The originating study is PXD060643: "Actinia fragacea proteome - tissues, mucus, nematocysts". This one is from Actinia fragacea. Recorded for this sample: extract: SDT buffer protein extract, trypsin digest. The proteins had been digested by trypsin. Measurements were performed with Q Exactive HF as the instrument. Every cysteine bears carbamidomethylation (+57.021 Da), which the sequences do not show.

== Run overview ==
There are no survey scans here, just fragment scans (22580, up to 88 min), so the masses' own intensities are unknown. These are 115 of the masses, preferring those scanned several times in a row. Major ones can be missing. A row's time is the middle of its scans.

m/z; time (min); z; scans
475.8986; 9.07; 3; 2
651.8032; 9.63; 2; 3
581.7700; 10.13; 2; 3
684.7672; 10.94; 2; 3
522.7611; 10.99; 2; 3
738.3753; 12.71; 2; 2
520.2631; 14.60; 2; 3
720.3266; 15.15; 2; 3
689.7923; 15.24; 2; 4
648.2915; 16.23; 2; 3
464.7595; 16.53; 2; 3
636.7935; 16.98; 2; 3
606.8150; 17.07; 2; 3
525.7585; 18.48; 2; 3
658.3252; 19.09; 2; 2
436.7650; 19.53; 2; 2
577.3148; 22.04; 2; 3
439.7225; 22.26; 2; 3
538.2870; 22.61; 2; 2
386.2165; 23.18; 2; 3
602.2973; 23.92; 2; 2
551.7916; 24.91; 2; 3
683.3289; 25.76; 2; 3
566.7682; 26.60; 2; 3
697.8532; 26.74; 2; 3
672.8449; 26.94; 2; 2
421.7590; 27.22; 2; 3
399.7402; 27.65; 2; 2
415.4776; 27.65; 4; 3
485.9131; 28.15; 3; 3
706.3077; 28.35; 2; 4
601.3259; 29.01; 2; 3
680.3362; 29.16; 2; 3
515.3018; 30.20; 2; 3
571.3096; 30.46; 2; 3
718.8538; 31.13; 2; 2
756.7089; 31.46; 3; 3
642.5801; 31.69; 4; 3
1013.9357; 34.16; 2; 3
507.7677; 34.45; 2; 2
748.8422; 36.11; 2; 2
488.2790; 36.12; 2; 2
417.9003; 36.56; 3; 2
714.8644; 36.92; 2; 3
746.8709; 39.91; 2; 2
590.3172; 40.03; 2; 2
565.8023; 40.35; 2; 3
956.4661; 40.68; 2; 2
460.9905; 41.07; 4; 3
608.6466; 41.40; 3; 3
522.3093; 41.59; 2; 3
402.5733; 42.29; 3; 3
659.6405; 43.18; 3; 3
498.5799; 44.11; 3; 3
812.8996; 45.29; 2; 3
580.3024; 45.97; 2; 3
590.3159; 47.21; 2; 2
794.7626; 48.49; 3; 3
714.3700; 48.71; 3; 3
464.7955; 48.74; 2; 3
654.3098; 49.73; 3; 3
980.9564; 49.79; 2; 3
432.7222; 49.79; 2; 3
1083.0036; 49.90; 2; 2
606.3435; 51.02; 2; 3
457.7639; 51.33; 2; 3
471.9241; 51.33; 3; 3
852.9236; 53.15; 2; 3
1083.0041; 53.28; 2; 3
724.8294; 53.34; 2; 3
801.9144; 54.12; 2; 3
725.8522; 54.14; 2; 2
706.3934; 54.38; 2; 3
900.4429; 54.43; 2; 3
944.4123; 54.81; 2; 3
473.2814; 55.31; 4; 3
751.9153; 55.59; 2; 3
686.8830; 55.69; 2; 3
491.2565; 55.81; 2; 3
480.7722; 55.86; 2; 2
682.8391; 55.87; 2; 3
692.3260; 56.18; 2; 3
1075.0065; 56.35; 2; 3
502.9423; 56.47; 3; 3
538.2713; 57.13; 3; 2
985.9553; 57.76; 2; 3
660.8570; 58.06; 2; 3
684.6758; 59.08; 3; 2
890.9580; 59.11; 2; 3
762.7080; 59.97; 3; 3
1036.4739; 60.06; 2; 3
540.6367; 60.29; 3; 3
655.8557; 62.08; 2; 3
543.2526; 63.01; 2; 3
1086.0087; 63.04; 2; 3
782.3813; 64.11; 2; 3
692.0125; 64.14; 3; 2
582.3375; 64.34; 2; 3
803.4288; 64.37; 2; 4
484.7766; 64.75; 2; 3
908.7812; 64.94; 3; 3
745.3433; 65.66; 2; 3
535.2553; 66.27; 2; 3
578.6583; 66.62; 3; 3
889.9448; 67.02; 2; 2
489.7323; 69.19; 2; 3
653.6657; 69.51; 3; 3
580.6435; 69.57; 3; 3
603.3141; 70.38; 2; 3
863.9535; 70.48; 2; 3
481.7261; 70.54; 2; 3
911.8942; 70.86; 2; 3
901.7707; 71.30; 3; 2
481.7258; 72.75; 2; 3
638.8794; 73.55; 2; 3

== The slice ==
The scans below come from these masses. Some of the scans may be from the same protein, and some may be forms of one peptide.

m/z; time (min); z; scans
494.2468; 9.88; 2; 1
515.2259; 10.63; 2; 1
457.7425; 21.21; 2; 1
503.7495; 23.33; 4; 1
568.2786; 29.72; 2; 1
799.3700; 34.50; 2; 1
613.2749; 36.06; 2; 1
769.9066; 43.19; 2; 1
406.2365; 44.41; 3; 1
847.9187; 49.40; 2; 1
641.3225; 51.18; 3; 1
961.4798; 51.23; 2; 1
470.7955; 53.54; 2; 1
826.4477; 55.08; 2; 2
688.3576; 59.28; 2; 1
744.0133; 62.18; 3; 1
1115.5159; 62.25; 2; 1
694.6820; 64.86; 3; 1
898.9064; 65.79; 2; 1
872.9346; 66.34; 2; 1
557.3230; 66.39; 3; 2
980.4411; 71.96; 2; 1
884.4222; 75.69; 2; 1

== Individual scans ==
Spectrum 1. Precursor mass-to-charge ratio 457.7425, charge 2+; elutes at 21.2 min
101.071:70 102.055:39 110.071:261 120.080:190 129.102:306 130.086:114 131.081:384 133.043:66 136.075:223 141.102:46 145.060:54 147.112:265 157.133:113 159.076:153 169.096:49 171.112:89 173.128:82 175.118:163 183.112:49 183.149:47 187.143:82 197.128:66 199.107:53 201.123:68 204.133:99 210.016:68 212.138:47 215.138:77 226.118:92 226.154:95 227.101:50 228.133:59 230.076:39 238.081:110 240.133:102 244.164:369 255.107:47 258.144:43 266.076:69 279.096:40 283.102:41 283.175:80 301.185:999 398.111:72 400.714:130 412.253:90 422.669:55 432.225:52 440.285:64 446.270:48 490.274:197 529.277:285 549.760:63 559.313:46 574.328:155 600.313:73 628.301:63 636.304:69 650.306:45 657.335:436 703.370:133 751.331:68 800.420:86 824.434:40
Fragment ions: 147.112 = y1; 204.133 = y2; 301.185 = y3; 432.225 = y4; 529.277 = y5; 600.313 = y6; 657.335 = y7; 145.060 = b2; 258.144 = b3; 129.102 = y1-H2O; 130.086 = y1-NH3; 283.175 = y3-H2O; 240.133 = b3-H2O; 226.118 = internal-GAP
Top hit: GSIGAPMPGK
Match confidence: very strong, 99%
Runners-up: -
From: Pyruvate carboxylase (LOC116302224, A0A6P8IKJ8, Actinia tenebrosa)

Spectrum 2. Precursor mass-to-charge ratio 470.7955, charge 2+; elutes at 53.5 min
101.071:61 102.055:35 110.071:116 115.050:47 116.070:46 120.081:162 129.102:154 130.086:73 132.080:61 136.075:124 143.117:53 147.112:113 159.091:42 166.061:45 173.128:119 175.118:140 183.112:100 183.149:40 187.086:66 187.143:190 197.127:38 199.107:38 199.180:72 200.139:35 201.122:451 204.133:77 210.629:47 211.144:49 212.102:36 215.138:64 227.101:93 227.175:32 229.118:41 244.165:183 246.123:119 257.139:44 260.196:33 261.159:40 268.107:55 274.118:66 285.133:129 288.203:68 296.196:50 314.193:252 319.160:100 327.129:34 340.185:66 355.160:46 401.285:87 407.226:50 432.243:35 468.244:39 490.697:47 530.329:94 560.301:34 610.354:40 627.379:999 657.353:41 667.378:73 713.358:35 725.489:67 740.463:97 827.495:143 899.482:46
Fragment ions: 175.118 = y1; 288.203 = y2; 401.285 = y3; 530.329 = y4; 627.379 = y5; 314.193 = y5++; 740.463 = y6; 827.495 = y7; 201.122 = b2; 610.354 = y5-NH3; 183.112 = b2-H2O; 296.196 = b3-H2O; 173.128 = a2; 183.149 = internal-IP-CO; 199.107 = internal-PE-CO; 199.180 = internal-II-CO; 211.144 = internal-IP; 227.101 = internal-PE; 227.175 = internal-II; 340.185 = internal-IPE; 102.055 = Imm-E
Top hit: LSIPEIIR
Match confidence: very strong, 99%
Runners-up: -
From: Pyruvate carboxylase (LOC116302224, A0A6P8IKJ8, Actinia tenebrosa)

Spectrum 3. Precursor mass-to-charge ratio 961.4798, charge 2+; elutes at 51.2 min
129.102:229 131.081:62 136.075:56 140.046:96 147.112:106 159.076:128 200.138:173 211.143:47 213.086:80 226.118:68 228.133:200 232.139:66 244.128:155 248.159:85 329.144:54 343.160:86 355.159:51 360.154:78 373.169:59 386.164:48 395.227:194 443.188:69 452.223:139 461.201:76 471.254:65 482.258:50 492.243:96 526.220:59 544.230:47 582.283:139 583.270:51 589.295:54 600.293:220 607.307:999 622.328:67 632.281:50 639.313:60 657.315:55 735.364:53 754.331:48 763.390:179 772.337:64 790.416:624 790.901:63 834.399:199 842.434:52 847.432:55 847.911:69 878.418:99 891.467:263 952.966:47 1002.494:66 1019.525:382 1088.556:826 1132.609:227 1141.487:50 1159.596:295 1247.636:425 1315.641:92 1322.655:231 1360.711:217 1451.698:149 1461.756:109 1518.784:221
Fragment ions: 147.112 = y1; 248.159 = y2; 395.227 = y3; 607.307 = y5; 763.390 = y7; 878.418 = y8; 1088.556 = y10; 1159.596 = y11; 1322.655 = y12; 1451.698 = y13; 847.911 = y15++; 228.133 = b2; 343.160 = b3; 471.254 = b4; 600.293 = b5; 834.399 = b7; 1315.641 = b12; 129.102 = y1-H2O; 492.243 = y4-H2O; 589.295 = y5-H2O; 582.283 = b5-H2O; 583.270 = b5-NH3; 200.138 = a2; 952.966 = parent-NH3++; 211.143 = internal-PI; 213.086 = internal-PD; 244.128 = internal-DK; 355.159 = internal-DKE-H2O; 360.154 = internal-PDF; 373.169 = internal-DKE; 461.201 = internal-EYAP; 482.258 = internal-PIDGV; 136.075 = Imm-Y
Top hit: NLDKEYAPIDGVPDFTK
Match confidence: very strong, 99%
Runners-up: -
From: Aspartate aminotransferase, mitochondrial (LOC116288528, A0A6P8H6T5, Actinia tenebrosa)

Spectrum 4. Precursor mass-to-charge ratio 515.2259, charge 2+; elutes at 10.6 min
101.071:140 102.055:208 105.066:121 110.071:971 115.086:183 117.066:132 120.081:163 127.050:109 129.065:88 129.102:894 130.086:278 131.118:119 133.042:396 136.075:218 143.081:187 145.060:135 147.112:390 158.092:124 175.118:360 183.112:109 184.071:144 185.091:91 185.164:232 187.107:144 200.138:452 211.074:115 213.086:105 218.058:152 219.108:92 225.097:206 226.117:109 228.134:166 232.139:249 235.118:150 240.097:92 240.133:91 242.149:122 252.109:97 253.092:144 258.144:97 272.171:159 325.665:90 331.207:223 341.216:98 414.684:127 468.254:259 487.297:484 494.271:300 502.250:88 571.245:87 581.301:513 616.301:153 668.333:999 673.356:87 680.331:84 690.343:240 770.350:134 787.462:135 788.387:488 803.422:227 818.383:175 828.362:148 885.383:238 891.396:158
Fragment ions: 175.118 = y1; 232.139 = y2; 331.207 = y3; 494.271 = y4; 581.301 = y5; 668.333 = y6; 828.362 = y7; 414.684 = y7++; 885.383 = y8; 145.060 = b2; 158.092 = y1-NH3; 325.665 = y6-H2O++; 127.050 = b2-H2O; 184.071 = b3-H2O; 117.066 = a2; 133.042 = Imm-C(cam); 136.075 = Imm-Y
Top hit: GSGCSSYVGR
Match confidence: very strong, 99%
Runners-up: -
From: Metalloendopeptidase (LOC116306207, A0A6P8J3F8, Actinia tenebrosa)

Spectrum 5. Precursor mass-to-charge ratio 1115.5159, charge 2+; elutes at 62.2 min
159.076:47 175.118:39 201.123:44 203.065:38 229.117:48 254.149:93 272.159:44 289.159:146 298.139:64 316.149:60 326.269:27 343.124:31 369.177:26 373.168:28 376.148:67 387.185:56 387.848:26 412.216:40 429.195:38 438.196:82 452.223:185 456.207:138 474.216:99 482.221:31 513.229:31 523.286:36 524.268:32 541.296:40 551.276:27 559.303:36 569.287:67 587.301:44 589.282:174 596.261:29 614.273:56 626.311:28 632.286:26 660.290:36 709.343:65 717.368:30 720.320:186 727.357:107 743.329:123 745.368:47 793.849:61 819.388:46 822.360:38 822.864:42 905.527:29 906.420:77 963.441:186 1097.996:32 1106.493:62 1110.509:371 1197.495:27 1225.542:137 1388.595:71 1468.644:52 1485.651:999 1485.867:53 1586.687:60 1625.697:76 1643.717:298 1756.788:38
Fragment ions: 175.118 = y1; 289.159 = y3; 452.223 = y4; 589.282 = y5; 720.320 = y6; 819.388 = y7; 906.420 = y8; 963.441 = y9; 1110.509 = y10; 1225.542 = y11; 1388.595 = y12; 1485.651 = y13; 743.329 = y13++; 1586.687 = y14; 793.849 = y14++; 1643.717 = y15; 822.360 = y15++; 1756.788 = y16; 159.076 = b2; 272.159 = b3; 387.185 = b4; 474.216 = b5; 587.301 = b6; 745.368 = b8; 1625.697 = y15-H2O; 254.149 = b3-H2O; 369.177 = b4-H2O; 456.207 = b5-H2O; 569.287 = b6-H2O; 626.311 = b7-H2O; 727.357 = b8-H2O; 559.303 = a6; 201.123 = internal-SL; 203.065 = internal-DS; 229.117 = internal-ID; 298.139 = internal-IDS-H2O; 316.149 = internal-IDS; 373.168 = internal-DSLG; 376.148 = internal-PYD; 822.864 = y15++ isotope
Top hit: GTIDSLGTPYDFGSVMHYGGR
Match confidence: very strong, 99%
Runners-up: -
From: Metalloendopeptidase (LOC116306207, A0A6P8J3F8, Actinia tenebrosa)

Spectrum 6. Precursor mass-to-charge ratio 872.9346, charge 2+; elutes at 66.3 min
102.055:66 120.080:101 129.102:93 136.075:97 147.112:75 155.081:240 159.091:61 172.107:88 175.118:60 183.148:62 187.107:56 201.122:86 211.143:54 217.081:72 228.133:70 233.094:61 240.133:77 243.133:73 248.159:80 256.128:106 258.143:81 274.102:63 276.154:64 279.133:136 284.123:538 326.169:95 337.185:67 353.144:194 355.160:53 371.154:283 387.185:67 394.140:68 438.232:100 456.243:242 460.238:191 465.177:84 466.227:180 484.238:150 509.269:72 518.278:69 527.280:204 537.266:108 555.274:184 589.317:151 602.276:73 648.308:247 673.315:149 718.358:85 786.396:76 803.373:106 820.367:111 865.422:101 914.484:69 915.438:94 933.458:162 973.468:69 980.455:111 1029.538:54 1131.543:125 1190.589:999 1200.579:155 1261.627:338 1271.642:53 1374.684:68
Fragment ions: 147.112 = y1; 276.154 = y2; 518.278 = y4; 589.317 = y5; 718.358 = y6; 865.422 = y7; 980.455 = y8; 1190.589 = y10; 1261.627 = y11; 155.081 = b2; 284.123 = b3; 371.154 = b4; 484.238 = b5; 555.274 = b6; 129.102 = y1-H2O; 258.143 = y2-H2O; 387.185 = y3-H2O; 353.144 = b4-H2O; 466.227 = b5-H2O; 537.266 = b6-H2O; 256.128 = a3; 456.243 = a5; 527.280 = a6; 183.148 = internal-PL-CO; 201.122 = internal-SL; 211.143 = internal-PL; 217.081 = internal-ES; 243.133 = internal-LE; 274.102 = internal-GES; 326.169 = internal-PLD; 602.276 = internal-PLDFE; 673.315 = internal-PLDFEA; 102.055 = Imm-E; 120.080 = Imm-F
Top hit: PGESLAPLDFEALEEK
Match confidence: very strong, 99%
Runners-up: -
From: Pyruvate carboxylase (LOC116302224, A0A6P8IKJ8, Actinia tenebrosa)

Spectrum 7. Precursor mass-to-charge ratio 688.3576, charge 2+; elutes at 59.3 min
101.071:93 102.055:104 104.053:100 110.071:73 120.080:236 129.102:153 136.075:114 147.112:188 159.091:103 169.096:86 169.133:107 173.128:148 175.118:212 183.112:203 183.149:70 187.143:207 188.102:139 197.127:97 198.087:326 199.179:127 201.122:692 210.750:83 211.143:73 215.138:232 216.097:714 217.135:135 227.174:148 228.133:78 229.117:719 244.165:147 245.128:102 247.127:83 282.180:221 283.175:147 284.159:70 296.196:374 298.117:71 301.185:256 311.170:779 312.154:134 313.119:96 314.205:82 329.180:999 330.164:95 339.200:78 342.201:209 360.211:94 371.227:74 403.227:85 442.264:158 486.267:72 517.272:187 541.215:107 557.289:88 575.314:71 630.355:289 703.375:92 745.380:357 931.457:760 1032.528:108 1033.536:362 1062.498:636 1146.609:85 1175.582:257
Fragment ions: 175.118 = y1; 403.227 = y3; 630.355 = y5; 745.380 = y6; 931.457 = y7; 1062.498 = y8; 1175.582 = y9; 201.122 = b2; 314.205 = b3; 183.112 = b2-H2O; 296.196 = b3-H2O; 173.128 = a2; 342.201 = internal-IVE; 102.055 = Imm-E; 104.053 = Imm-M; 159.091 = Imm-W
Top hit: VTIMWDNIVER
Match confidence: very strong, 99%
Runners-up: -
From: Metalloendopeptidase (LOC116306207, A0A6P8J3F8, Actinia tenebrosa)

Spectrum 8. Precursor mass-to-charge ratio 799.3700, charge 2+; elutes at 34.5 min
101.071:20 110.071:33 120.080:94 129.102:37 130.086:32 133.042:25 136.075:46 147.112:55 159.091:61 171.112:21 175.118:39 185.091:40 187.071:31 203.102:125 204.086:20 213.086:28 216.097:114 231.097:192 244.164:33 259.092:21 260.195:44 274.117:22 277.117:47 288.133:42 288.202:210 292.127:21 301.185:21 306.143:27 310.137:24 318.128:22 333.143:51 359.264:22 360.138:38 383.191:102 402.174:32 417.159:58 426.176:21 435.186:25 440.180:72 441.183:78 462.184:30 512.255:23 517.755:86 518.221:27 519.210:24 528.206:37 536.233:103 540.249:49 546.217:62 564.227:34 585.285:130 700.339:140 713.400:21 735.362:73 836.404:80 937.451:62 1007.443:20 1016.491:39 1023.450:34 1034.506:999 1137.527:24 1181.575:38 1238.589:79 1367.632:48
Fragment ions: 175.118 = y1; 288.202 = y2; 735.362 = y7; 836.404 = y8; 937.451 = y9; 1034.506 = y10; 517.755 = y10++; 1181.575 = y11; 1238.589 = y12; 1367.632 = y13; 231.097 = b2; 360.138 = b3; 417.159 = b4; 564.227 = b5; 1016.491 = y10-H2O; 213.086 = b2-H2O; 546.217 = b5-H2O; 203.102 = a2; 536.233 = a5; 187.071 = internal-EG; 259.092 = internal-EE; 120.080 = Imm-F
Top hit: TEEGFPTTGSSTDLR
Match confidence: very strong, 99%
Runners-up: -
From: NADH-ubiquinone oxidoreductase 75 kDa subunit, mitochondrial (LOC116299210, A0A6P8I6V2, Actinia tenebrosa)

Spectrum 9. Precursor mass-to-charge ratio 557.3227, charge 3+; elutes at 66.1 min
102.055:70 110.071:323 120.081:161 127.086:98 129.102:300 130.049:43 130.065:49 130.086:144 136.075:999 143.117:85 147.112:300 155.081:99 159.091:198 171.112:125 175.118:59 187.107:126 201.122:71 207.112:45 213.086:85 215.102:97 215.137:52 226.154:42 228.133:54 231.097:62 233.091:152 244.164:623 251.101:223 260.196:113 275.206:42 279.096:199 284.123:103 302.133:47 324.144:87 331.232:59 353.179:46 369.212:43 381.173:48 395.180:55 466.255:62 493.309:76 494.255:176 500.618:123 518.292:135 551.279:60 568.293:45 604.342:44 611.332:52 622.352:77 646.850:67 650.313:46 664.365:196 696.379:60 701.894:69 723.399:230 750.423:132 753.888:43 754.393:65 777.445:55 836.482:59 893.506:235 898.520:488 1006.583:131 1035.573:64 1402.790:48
Fragment ions: 147.112 = y1; 275.206 = y2; 493.309 = y4; 622.352 = y5; 723.399 = y6; 836.482 = y7; 893.506 = y8; 1006.583 = y9; 1402.790 = y13; 701.894 = y13++; 750.423 = y14++; 500.618 = y14+++; 171.112 = b2; 551.279 = b6; 664.365 = b7; 777.445 = b8; 129.102 = y1-H2O; 130.086 = y1-NH3; 604.342 = y5-H2O; 143.117 = a2; 284.123 = internal-PDA; 302.133 = internal-TEA; 381.173 = internal-PPDA; 494.255 = internal-PPDAI; 102.055 = Imm-E; 120.081 = Imm-F
Top hit: LGPPDAILGITEAFKK
Match confidence: very strong, 99%
Runners-up: -
From: Aspartate aminotransferase, mitochondrial (LOC116288528, A0A6P8H6T5, Actinia tenebrosa)

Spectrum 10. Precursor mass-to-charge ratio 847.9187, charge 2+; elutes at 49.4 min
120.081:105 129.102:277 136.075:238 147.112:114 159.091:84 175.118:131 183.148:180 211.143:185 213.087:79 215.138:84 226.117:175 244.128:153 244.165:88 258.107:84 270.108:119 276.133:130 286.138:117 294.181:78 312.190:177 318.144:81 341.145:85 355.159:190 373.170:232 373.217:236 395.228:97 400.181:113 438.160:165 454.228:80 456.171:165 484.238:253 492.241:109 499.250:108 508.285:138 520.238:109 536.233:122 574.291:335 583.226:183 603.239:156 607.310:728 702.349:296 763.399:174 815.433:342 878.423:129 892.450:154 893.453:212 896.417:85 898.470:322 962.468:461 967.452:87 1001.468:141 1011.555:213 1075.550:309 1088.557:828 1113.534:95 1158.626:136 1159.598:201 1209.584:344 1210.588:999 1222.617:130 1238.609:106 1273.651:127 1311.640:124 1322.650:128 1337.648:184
Relative to scan 3, the neutral mass is about 227.12 Da lighter. Recurring here: that scan's y1, y3, y5, y7, y8, y10, y11 and y12. Shifted by that mass: that scan's b4 to 244.128 (b2 here), b5 to 373.170 (b3 here).
Fragment ions: 147.112 = y1; 395.228 = y3; 607.310 = y5; 763.399 = y7; 878.423 = y8; 1088.557 = y10; 1159.598 = y11; 1322.650 = y12; 244.128 = b2; 373.170 = b3; 536.233 = b4; 129.102 = y1-H2O; 492.241 = y4-H2O; 226.117 = b2-H2O; 355.159 = b3-H2O; 286.138 = internal-IDG; 120.081 = Imm-F; 136.075 = Imm-Y
Top hit: DKEYAPIDGVPDFTK
Match confidence: very strong, 98%
Runners-up: -
From: Aspartate aminotransferase, mitochondrial (LOC116288528, A0A6P8H6T5, Actinia tenebrosa)

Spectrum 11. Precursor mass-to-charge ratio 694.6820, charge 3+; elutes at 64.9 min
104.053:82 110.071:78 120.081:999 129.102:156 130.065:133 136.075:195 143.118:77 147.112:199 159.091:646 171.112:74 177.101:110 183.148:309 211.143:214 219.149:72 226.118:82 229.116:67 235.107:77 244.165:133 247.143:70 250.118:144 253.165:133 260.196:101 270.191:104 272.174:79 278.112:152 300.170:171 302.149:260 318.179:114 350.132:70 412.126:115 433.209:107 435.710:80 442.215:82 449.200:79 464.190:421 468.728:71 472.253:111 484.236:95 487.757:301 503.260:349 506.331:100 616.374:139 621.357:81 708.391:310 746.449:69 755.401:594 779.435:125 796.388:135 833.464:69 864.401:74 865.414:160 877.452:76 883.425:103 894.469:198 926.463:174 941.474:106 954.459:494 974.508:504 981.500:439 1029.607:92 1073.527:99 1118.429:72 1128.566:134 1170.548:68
Fragment ions: 147.112 = y1; 260.196 = y2; 506.331 = y4; 621.357 = y5; 708.391 = y6; 894.469 = y7; 981.500 = y8; 1128.566 = y9; 270.191 = b2; 796.388 = b7; 883.425 = b8; 442.215 = b8++; 954.459 = b9; 129.102 = y1-H2O; 253.165 = b2-NH3; 865.414 = b8-H2O; 433.209 = b8-H2O++; 468.728 = b9-H2O++; 1170.548 = b11-H2O; 926.463 = a9; 219.149 = internal-FV-CO; 235.107 = internal-FS; 247.143 = internal-FV; 350.132 = internal-SDF; 449.200 = internal-SDFV; 120.081 = Imm-F; 159.091 = Imm-W
Top hit: IRPEGQDSAFSWSDFVLK
Match confidence: very strong, 99%
Runners-up: -
From: Methionine--tRNA ligase, cytoplasmic (LOC116307821, A0A6P8J327, Actinia tenebrosa)

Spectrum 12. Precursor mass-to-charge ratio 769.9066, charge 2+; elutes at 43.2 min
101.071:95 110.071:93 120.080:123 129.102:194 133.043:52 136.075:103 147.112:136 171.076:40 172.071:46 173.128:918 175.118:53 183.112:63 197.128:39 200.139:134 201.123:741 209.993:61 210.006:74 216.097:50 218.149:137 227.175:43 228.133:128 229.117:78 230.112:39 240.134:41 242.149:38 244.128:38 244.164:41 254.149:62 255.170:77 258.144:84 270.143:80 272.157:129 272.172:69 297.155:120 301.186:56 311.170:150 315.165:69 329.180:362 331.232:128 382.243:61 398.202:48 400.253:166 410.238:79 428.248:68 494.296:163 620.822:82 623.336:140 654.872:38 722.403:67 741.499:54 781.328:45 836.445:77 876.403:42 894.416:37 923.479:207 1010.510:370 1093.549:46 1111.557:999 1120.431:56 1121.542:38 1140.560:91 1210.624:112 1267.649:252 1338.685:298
Fragment ions: 147.112 = y1; 218.149 = y2; 331.232 = y3; 494.296 = y4; 623.336 = y5; 722.403 = y6; 836.445 = y7; 923.479 = y8; 1010.510 = y9; 1111.557 = y10; 1210.624 = y11; 1267.649 = y12; 1338.685 = y13; 201.123 = b2; 272.157 = b3; 329.180 = b4; 428.248 = b5; 129.102 = y1-H2O; 200.139 = y2-H2O; 1093.549 = y10-H2O; 183.112 = b2-H2O; 254.149 = b3-H2O; 311.170 = b4-H2O; 410.238 = b5-H2O; 173.128 = a2; 244.164 = a3; 301.186 = a4; 400.253 = a5; 228.133 = internal-AGV; 229.117 = internal-VE; 240.134 = internal-GVT-H2O; 242.149 = internal-IAG; 258.144 = internal-GVT; 136.075 = Imm-Y
Top hit: SIAGVTSSNVEYLAK
Match confidence: very strong, 99%
Runners-up: -
From: Aspartate aminotransferase, mitochondrial (LOC116288528, A0A6P8H6T5, Actinia tenebrosa)

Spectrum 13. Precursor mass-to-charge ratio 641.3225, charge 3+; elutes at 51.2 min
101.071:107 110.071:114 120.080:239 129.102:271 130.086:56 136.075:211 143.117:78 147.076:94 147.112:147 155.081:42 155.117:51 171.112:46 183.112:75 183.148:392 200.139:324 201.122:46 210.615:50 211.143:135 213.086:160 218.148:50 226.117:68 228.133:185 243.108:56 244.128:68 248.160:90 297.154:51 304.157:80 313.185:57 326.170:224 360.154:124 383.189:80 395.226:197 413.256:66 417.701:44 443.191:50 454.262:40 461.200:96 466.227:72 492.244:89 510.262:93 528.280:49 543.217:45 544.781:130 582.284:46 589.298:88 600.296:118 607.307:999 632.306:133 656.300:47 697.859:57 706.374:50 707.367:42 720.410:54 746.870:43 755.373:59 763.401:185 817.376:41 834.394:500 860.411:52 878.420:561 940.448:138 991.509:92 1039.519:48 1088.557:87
Same neutral mass as scan 3, in a different charge state and at about the same time. Shared peaks include scan 3's b7, y1, y2, y3, y5, y7, y8 and y10.
Fragment ions: 147.112 = y1; 248.160 = y2; 395.226 = y3; 607.307 = y5; 304.157 = y5++; 706.374 = y6; 763.401 = y7; 878.420 = y8; 991.509 = y9; 1088.557 = y10; 544.781 = y10++; 228.133 = b2; 600.296 = b5; 834.394 = b7; 417.701 = b7++; 466.227 = b8++; 129.102 = y1-H2O; 130.086 = y1-NH3; 492.244 = y4-H2O; 589.298 = y5-H2O; 860.411 = y8-H2O; 582.284 = b5-H2O; 817.376 = b7-NH3; 200.139 = a2; 183.148 = internal-PI-CO; 211.143 = internal-PI; 213.086 = internal-PD; 244.128 = internal-DK; 326.170 = internal-PID; 360.154 = internal-PDF; 383.189 = internal-PIDG; 461.200 = internal-EYAP; 120.080 = Imm-F; 136.075 = Imm-Y
Top hit: NLDKEYAPIDGVPDFTK
Match confidence: very strong, 99%
Runners-up: -
From: Aspartate aminotransferase, mitochondrial (LOC116288528, A0A6P8H6T5, Actinia tenebrosa)

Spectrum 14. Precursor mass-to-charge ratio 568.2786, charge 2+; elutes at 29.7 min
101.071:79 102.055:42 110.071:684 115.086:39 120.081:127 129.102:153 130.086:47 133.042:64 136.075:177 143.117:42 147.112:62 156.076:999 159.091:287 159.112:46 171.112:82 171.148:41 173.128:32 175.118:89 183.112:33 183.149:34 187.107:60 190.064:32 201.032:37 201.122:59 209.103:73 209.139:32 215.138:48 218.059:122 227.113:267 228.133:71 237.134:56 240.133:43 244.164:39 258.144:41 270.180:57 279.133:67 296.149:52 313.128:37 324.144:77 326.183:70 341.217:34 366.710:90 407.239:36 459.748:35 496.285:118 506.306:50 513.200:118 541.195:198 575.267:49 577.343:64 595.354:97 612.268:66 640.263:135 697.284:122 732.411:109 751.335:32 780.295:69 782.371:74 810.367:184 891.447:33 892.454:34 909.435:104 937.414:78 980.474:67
Fragment ions: 156.076 = y1; 227.113 = y2; 326.183 = y3; 496.285 = y5; 595.354 = y6; 732.411 = y7; 366.710 = y7++; 459.748 = y8++; 218.059 = b2; 541.195 = b4; 640.263 = b5; 697.284 = b6; 810.367 = b7; 909.435 = b8; 980.474 = b9; 209.103 = y2-H2O; 190.064 = a2; 513.200 = a4; 612.268 = a5; 782.371 = a7; 143.117 = internal-GI-CO; 171.112 = internal-GI; 209.139 = internal-HV-CO; 237.134 = internal-HV; 270.180 = internal-VGI; 296.149 = internal-WH-CO; 324.144 = internal-WH; 341.217 = internal-GIVA; 407.239 = internal-HVGI; 110.071 = Imm-H; 133.042 = Imm-C(cam); 159.091 = Imm-W
Top hit: GCWHVGIVAH
Match confidence: very strong, 99%
Runners-up: -
From: Metalloendopeptidase (LOC116306207, A0A6P8J3F8, Actinia tenebrosa)

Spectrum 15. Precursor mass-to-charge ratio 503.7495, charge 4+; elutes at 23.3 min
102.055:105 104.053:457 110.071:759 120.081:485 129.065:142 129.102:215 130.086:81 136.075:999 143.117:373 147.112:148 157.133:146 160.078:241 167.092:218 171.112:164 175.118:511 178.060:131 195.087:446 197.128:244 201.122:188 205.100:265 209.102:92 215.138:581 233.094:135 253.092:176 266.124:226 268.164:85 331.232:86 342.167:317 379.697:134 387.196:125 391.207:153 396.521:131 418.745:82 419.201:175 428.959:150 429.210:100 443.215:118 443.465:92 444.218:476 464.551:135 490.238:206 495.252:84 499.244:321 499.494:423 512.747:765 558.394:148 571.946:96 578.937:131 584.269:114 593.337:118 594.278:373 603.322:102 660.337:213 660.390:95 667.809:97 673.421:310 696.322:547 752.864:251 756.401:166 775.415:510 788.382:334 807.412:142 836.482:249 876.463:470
Fragment ions: 175.118 = y1; 387.196 = y3; 379.697 = y6++; 444.218 = y7++; 512.747 = y8++; 342.167 = y8+++; 594.278 = y9++; 396.521 = y9+++; 667.809 = y10++; 696.322 = y11++; 464.551 = y11+++; 752.864 = y12++; 788.382 = y13++; 428.959 = y14++++; 443.215 = y15++++; 419.201 = b4-H2O; 490.238 = b5-H2O; 603.322 = b6-H2O; 660.337 = b7-H2O; 807.412 = b8-H2O; 102.055 = a1; 215.138 = a2; 499.244 = parent-H2O++++; 499.494 = parent-NH3++++; 143.117 = internal-IG-CO; 167.092 = internal-GH-CO; 171.112 = internal-IG; 195.087 = internal-GH; 209.102 = internal-HA; 266.124 = internal-GHA; 110.071 = Imm-H; 120.081 = Imm-F; 136.075 = Imm-Y; 429.210 = y14++++ isotope; 443.465 = y15++++ isotope
Top hit: EIGHALGFYHEQSRPDR
Match confidence: very strong, 99%
Runners-up: -
From: Metalloendopeptidase (LOC116306207, A0A6P8J3F8, Actinia tenebrosa)

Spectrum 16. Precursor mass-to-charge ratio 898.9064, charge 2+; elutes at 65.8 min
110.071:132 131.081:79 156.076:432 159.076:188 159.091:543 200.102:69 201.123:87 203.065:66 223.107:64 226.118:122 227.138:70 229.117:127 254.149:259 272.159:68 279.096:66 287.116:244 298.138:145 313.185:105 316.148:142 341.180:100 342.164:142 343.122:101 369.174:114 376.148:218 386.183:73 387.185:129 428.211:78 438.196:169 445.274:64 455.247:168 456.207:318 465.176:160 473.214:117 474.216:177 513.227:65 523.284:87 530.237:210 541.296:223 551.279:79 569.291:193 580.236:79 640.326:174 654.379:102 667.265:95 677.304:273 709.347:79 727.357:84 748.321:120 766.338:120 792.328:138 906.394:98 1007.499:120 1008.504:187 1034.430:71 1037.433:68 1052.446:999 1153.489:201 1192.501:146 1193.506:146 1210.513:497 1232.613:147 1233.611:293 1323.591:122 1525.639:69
Relative to scan 5, this peptide measures about 433.22 Da lighter. Shared peaks include that scan's b2, b3, b4 and b5. Shifted by that mass: that scan's y10 to 677.304 (y6 here), y11 to 792.328 (y7 here), y13 to 1052.446 (y9 here), y14 to 1153.489 (y10 here), y15 to 1210.513 (y11 here).
Fragment ions: 156.076 = y1; 287.116 = y2; 386.183 = y3; 473.214 = y4; 530.237 = y5; 677.304 = y6; 792.328 = y7; 1052.446 = y9; 1153.489 = y10; 1210.513 = y11; 1323.591 = y12; 159.076 = b2; 272.159 = b3; 387.185 = b4; 474.216 = b5; 1034.430 = y9-H2O; 1192.501 = y11-H2O; 254.149 = b3-H2O; 369.174 = b4-H2O; 456.207 = b5-H2O; 569.291 = b6-H2O; 727.357 = b8-H2O; 131.081 = a2; 201.123 = internal-SL; 203.065 = internal-DS; 229.117 = internal-ID; 279.096 = internal-YD; 298.138 = internal-IDS-H2O; 316.148 = internal-IDS; 376.148 = internal-PYD; 580.236 = internal-PYDFG; 667.265 = internal-PYDFGS; 110.071 = Imm-H; 1193.506 = y11-H2O isotope
Top hit: GTIDSLGTPYDFGSVMH
Match confidence: strong, 90%
Runners-up: -
From: Metalloendopeptidase (LOC116306207, A0A6P8J3F8, Actinia tenebrosa)

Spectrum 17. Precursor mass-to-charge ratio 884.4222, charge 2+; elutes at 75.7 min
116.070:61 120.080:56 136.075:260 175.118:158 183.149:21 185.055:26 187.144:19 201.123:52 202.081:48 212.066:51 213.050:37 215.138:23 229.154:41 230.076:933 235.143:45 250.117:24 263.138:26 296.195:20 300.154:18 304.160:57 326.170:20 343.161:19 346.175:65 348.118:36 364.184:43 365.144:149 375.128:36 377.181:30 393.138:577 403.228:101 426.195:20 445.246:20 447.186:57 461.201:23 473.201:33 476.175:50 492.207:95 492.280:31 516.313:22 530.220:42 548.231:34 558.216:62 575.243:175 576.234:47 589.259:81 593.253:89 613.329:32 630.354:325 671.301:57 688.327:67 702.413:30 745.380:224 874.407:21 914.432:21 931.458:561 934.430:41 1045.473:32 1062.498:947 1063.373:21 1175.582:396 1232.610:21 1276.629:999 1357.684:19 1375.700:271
Against scan 7, the neutral mass is about 392.13 Da heavier. Shared peaks include that scan's y1, y3, y5, y6, y7, y8 and y9. Shifted by that mass: scan 7's b2 to 593.253 (b5 here).
Fragment ions: 175.118 = y1; 304.160 = y2; 403.228 = y3; 516.313 = y4; 630.354 = y5; 745.380 = y6; 931.458 = y7; 1062.498 = y8; 1175.582 = y9; 1276.629 = y10; 1375.700 = y11; 230.076 = b2; 393.138 = b3; 492.207 = b4; 593.253 = b5; 613.329 = y5-NH3; 914.432 = y7-NH3; 1045.473 = y8-NH3; 1357.684 = y11-H2O; 212.066 = b2-H2O; 213.050 = b2-NH3; 375.128 = b3-H2O; 575.243 = b5-H2O; 688.327 = b6-H2O; 202.081 = a2; 365.144 = a3; 187.144 = internal-TI-CO; 201.123 = internal-VT; 215.138 = internal-TI; 235.143 = internal-YV-CO; 263.138 = internal-YV; 343.161 = internal-DNI; 346.175 = internal-TIM; 364.184 = internal-YVT; 377.181 = internal-NYV; 445.246 = internal-VTIM; 136.075 = Imm-Y
Top hit: DNYVTIMWDNIVER
Match confidence: very strong, 99%
Runners-up: -
From: Metalloendopeptidase (LOC116306207, A0A6P8J3F8, Actinia tenebrosa)

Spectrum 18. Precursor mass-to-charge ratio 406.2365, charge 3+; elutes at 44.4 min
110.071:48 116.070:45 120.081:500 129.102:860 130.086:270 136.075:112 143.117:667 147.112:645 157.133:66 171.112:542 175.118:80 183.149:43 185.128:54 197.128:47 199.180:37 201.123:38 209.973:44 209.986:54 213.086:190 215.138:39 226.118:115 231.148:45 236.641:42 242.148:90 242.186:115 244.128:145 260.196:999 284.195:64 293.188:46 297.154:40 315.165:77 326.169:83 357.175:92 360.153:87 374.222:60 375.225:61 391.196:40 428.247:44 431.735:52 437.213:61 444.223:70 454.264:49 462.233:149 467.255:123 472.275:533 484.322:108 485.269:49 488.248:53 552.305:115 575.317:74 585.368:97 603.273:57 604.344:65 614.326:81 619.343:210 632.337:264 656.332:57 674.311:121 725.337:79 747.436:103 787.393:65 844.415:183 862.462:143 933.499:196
Fragment ions: 147.112 = y1; 260.196 = y2; 375.225 = y3; 472.275 = y4; 236.641 = y4++; 619.343 = y5; 747.436 = y6; 374.222 = y6++; 862.462 = y7; 431.735 = y7++; 933.499 = y8; 467.255 = y8++; 552.305 = y10++; 171.112 = b2; 284.195 = b3; 129.102 = y1-H2O; 130.086 = y1-NH3; 242.186 = y2-H2O; 454.264 = y4-H2O; 143.117 = a2; 157.133 = internal-LA-CO; 185.128 = internal-LA; 213.086 = internal-PD; 242.148 = internal-GLA; 244.128 = internal-DK; 315.165 = internal-ADK; 326.169 = internal-PDI; 357.175 = internal-GLAD; 360.153 = internal-FPD; 391.196 = internal-DKF; 428.247 = internal-LADK; 462.233 = internal-ADKF; 488.248 = internal-DKFP; 120.081 = Imm-F
Top hit: LGLADKFPDIK
Match confidence: very strong, 99%
Runners-up: -
From: Pyruvate carboxylase (LOC116302224, A0A6P8IKJ8, Actinia tenebrosa)

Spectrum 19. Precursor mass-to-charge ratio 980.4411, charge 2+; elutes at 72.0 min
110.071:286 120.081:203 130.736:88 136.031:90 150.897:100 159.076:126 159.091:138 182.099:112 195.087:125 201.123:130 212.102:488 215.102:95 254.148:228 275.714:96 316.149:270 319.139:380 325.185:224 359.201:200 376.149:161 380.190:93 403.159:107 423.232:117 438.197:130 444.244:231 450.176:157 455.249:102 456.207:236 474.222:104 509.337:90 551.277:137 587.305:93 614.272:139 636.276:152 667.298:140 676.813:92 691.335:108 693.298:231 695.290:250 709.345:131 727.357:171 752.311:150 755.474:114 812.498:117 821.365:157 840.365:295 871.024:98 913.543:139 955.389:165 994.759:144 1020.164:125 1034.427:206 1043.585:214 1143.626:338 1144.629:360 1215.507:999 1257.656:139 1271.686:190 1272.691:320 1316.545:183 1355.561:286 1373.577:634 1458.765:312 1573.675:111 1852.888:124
Against scan 16, the neutral mass is about 163.07 Da heavier. Recurring here: scan 16's b2 and b5. Shifted by that mass: scan 16's y1 to 319.139 (y2 here), y2 to 450.176 (y3 here), y4 to 636.276 (y5 here), y5 to 693.298 (y6 here), y6 to 840.365 (y7 here).
Fragment ions: 319.139 = y2; 450.176 = y3; 636.276 = y5; 693.298 = y6; 840.365 = y7; 955.389 = y8; 1215.507 = y10; 1316.545 = y11; 1373.577 = y12; 1573.675 = y14; 159.076 = b2; 474.222 = b5; 587.305 = b6; 1355.561 = y12-H2O; 254.148 = b3-H2O; 456.207 = b5-H2O; 727.357 = b8-H2O; 201.123 = internal-SL; 316.149 = internal-IDS; 376.149 = internal-PYD; 110.071 = Imm-H; 120.081 = Imm-F
Top hit: GTIDSLGTPYDFGSVMHY
Match confidence: very strong, 99%
Runners-up: -
From: Metalloendopeptidase (LOC116306207, A0A6P8J3F8, Actinia tenebrosa)

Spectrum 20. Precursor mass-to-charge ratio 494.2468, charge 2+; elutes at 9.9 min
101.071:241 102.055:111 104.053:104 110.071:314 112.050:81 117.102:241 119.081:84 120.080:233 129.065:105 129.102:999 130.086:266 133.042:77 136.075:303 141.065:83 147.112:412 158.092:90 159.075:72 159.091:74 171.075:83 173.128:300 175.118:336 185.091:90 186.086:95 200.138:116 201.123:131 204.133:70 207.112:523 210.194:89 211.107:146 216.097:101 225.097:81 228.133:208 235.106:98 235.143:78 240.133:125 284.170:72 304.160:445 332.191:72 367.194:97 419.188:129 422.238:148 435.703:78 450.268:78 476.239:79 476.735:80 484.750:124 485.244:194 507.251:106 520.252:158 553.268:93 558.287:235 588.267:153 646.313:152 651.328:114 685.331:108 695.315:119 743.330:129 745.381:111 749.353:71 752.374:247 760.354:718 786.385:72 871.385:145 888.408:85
Fragment ions: 175.118 = y1; 304.160 = y2; 419.188 = y3; 646.313 = y5; 760.354 = y6; 888.408 = y7; 228.133 = b2; 158.092 = y1-NH3; 743.330 = y6-NH3; 871.385 = y7-NH3; 435.703 = y7-H2O++; 211.107 = b2-NH3; 200.138 = a2; 485.244 = parent-H2O++; 101.071 = Imm-Q; 102.055 = Imm-E
Top hit: VQNNLDER
Match confidence: very strong, 99%
Runners-up: -
From: Pyruvate carboxylase (LOC116302224, A0A6P8IKJ8, Actinia tenebrosa)

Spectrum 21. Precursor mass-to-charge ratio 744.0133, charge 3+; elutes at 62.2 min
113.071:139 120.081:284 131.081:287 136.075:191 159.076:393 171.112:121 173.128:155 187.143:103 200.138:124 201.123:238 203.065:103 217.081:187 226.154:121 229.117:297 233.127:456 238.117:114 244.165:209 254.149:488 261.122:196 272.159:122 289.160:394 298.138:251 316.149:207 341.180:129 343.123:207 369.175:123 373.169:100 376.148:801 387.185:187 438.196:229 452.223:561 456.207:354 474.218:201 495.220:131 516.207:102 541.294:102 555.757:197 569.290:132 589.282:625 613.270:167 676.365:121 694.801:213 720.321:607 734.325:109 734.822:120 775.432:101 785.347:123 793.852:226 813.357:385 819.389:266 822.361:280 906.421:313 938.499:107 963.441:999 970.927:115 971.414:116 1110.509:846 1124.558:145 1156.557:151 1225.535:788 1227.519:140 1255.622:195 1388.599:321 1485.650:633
The same neutral mass as scan 5, at another charge and at about the same time. The peaks in common include that scan's y8, y9, y10, y11, y12, y13, y14++ and y15++.
Fragment ions: 289.160 = y3; 452.223 = y4; 589.282 = y5; 720.321 = y6; 819.389 = y7; 906.421 = y8; 963.441 = y9; 1110.509 = y10; 555.757 = y10++; 1225.535 = y11; 613.270 = y11++; 1388.599 = y12; 694.801 = y12++; 1485.650 = y13; 793.852 = y14++; 822.361 = y15++; 159.076 = b2; 272.159 = b3; 387.185 = b4; 474.218 = b5; 734.325 = y13-H2O++; 734.822 = y13-NH3++; 813.357 = y15-H2O++; 970.927 = y18-H2O++; 971.414 = y18-NH3++; 254.149 = b3-H2O; 369.175 = b4-H2O; 456.207 = b5-H2O; 569.290 = b6-H2O; 131.081 = a2; 244.165 = a3; 171.112 = internal-LG; 173.128 = internal-SL-CO; 201.123 = internal-SL; 203.065 = internal-DS; 229.117 = internal-ID; 233.127 = internal-PY-CO; 261.122 = internal-PY; 298.138 = internal-IDS-H2O; 316.149 = internal-IDS; 373.169 = internal-DSLG; 376.148 = internal-PYD; 120.081 = Imm-F; 136.075 = Imm-Y
Top hit: GTIDSLGTPYDFGSVMHYGGR
Match confidence: very strong, 99%
Runners-up: -
From: Metalloendopeptidase (LOC116306207, A0A6P8J3F8, Actinia tenebrosa)

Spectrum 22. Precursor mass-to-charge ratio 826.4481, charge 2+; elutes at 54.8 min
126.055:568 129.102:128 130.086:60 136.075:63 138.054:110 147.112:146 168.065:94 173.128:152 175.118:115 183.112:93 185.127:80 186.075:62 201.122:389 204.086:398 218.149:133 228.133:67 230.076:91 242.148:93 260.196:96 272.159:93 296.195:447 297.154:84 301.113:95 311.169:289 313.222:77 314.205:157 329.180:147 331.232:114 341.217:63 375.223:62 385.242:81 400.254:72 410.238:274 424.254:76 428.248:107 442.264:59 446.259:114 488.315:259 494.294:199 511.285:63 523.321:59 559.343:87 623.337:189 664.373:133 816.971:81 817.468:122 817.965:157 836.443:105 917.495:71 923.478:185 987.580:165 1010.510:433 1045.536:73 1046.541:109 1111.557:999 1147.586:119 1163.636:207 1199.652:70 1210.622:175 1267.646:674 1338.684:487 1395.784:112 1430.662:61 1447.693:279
Against scan 12, this peptide measures about 113.08 Da heavier. The peaks in common include that scan's y5, y7, y8, y9, y10, y11, y12 and y13. Shifted by that mass: that scan's b2 to 314.205 (b3 here), b3 to 385.242 (b4 here), b4 to 442.264 (b5 here).
Fragment ions: 147.112 = y1; 218.149 = y2; 331.232 = y3; 494.294 = y4; 623.337 = y5; 836.443 = y7; 923.478 = y8; 1010.510 = y9; 1111.557 = y10; 1210.622 = y11; 1267.646 = y12; 1338.684 = y13; 201.122 = b2; 314.205 = b3; 385.242 = b4; 442.264 = b5; 129.102 = y1-H2O; 130.086 = y1-NH3; 313.222 = y3-H2O; 183.112 = b2-H2O; 296.195 = b3-H2O; 424.254 = b5-H2O; 523.321 = b6-H2O; 173.128 = a2; 185.127 = internal-IA; 228.133 = internal-AGV; 242.148 = internal-IAG; 272.159 = internal-SIA; 329.180 = internal-SIAG; 341.217 = internal-IAGV; 136.075 = Imm-Y
Top hit: ISIAGVTSSNVEYLAK
Match confidence: very strong, 99%
Runners-up: -
From: Aspartate aminotransferase, mitochondrial (LOC116288528, A0A6P8H6T5, Actinia tenebrosa)

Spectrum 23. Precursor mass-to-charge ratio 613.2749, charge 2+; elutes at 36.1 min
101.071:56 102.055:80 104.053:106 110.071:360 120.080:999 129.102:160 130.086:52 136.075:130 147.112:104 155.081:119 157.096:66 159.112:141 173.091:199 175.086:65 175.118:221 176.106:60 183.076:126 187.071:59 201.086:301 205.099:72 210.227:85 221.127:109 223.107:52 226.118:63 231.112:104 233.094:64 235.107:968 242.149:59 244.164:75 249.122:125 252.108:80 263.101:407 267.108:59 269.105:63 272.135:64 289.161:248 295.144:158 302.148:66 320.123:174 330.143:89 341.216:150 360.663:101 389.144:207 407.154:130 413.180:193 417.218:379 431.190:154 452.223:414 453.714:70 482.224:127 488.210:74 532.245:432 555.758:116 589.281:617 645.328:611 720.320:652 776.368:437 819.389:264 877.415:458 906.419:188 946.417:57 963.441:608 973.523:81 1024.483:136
Compared with scan 5, this peptide measures about 1004.48 Da lighter. Shared peaks include that scan's y1, y3, y4, y5, y6, y7, y8 and y9.
Fragment ions: 175.118 = y1; 289.161 = y3; 452.223 = y4; 589.281 = y5; 295.144 = y5++; 720.320 = y6; 360.663 = y6++; 819.389 = y7; 906.419 = y8; 453.714 = y8++; 963.441 = y9; 482.224 = y9++; 555.758 = y10++; 263.101 = b2; 320.123 = b3; 407.154 = b4; 272.135 = y3-NH3; 946.417 = y9-NH3; 389.144 = b4-H2O; 488.210 = b5-H2O; 235.107 = a2; 269.105 = internal-MH; 104.053 = Imm-M; 110.071 = Imm-H; 120.080 = Imm-F; 136.075 = Imm-Y
Top hit: DFGSVMHYGGR
Match confidence: very strong, 99%
Runners-up: -
From: Metalloendopeptidase (LOC116306207, A0A6P8J3F8, Actinia tenebrosa)

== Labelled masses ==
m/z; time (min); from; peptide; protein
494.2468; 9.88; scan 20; VQNNLDER; Pyruvate carboxylase (A0A6P8IKJ8)
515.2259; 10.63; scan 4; GSGCSSYVGR; Metalloendopeptidase (A0A6P8J3F8)
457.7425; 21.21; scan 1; GSIGAPMPGK; Pyruvate carboxylase (A0A6P8IKJ8)
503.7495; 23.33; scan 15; EIGHALGFYHEQSRPDR; Metalloendopeptidase (A0A6P8J3F8)
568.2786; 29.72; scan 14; GCWHVGIVAH; Metalloendopeptidase (A0A6P8J3F8)
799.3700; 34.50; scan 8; TEEGFPTTGSSTDLR; NADH-ubiquinone oxidoreductase 75 kDa subunit, mitochondrial (A0A6P8I6V2)
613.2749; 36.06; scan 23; DFGSVMHYGGR; Metalloendopeptidase (A0A6P8J3F8)
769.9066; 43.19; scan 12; SIAGVTSSNVEYLAK; Aspartate aminotransferase, mitochondrial (A0A6P8H6T5)
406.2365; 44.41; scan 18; LGLADKFPDIK; Pyruvate carboxylase (A0A6P8IKJ8)
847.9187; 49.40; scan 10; DKEYAPIDGVPDFTK; Aspartate aminotransferase, mitochondrial (A0A6P8H6T5)
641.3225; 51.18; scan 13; NLDKEYAPIDGVPDFTK; Aspartate aminotransferase, mitochondrial (A0A6P8H6T5)
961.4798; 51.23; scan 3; NLDKEYAPIDGVPDFTK; Aspartate aminotransferase, mitochondrial (A0A6P8H6T5)
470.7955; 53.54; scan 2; LSIPEIIR; Pyruvate carboxylase (A0A6P8IKJ8)
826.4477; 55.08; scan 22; ISIAGVTSSNVEYLAK; Aspartate aminotransferase, mitochondrial (A0A6P8H6T5)
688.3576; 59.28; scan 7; VTIMWDNIVER; Metalloendopeptidase (A0A6P8J3F8)
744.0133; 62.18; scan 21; GTIDSLGTPYDFGSVMHYGGR; Metalloendopeptidase (A0A6P8J3F8)
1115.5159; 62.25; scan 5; GTIDSLGTPYDFGSVMHYGGR; Metalloendopeptidase (A0A6P8J3F8)
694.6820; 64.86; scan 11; IRPEGQDSAFSWSDFVLK; Methionine--tRNA ligase, cytoplasmic (A0A6P8J327)
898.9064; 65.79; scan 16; GTIDSLGTPYDFGSVMH; Metalloendopeptidase (A0A6P8J3F8)
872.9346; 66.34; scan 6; PGESLAPLDFEALEEK; Pyruvate carboxylase (A0A6P8IKJ8)
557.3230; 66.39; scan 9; LGPPDAILGITEAFKK; Aspartate aminotransferase, mitochondrial (A0A6P8H6T5)
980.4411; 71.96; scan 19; GTIDSLGTPYDFGSVMHY; Metalloendopeptidase (A0A6P8J3F8)
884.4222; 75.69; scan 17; DNYVTIMWDNIVER; Metalloendopeptidase (A0A6P8J3F8)

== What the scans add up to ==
- Scans 1, 2, 6, 18 and 20: 5 peptides of Pyruvate carboxylase (LOC116302224, A0A6P8IKJ8, Actinia tenebrosa). These scans cover residues 110-117, 896-906, 937-944, 993-1008 and 1126-1135 of its 1197 residues.
- Scans 3, 9, 10, 12, 13 and 22: 5 peptides of Aspartate aminotransferase, mitochondrial (LOC116288528, A0A6P8H6T5, Actinia tenebrosa). These scans cover residues 34-49, 87-103 and 259-274 of its 281 residues.
- Scans 4, 5, 7, 14, 15, 16, 17, 19, 21 and 23: 9 peptides of Metalloendopeptidase (LOC116306207, A0A6P8J3F8, Actinia tenebrosa). These scans cover residues 115-124, 136-176 and 187-207 of its 298 residues.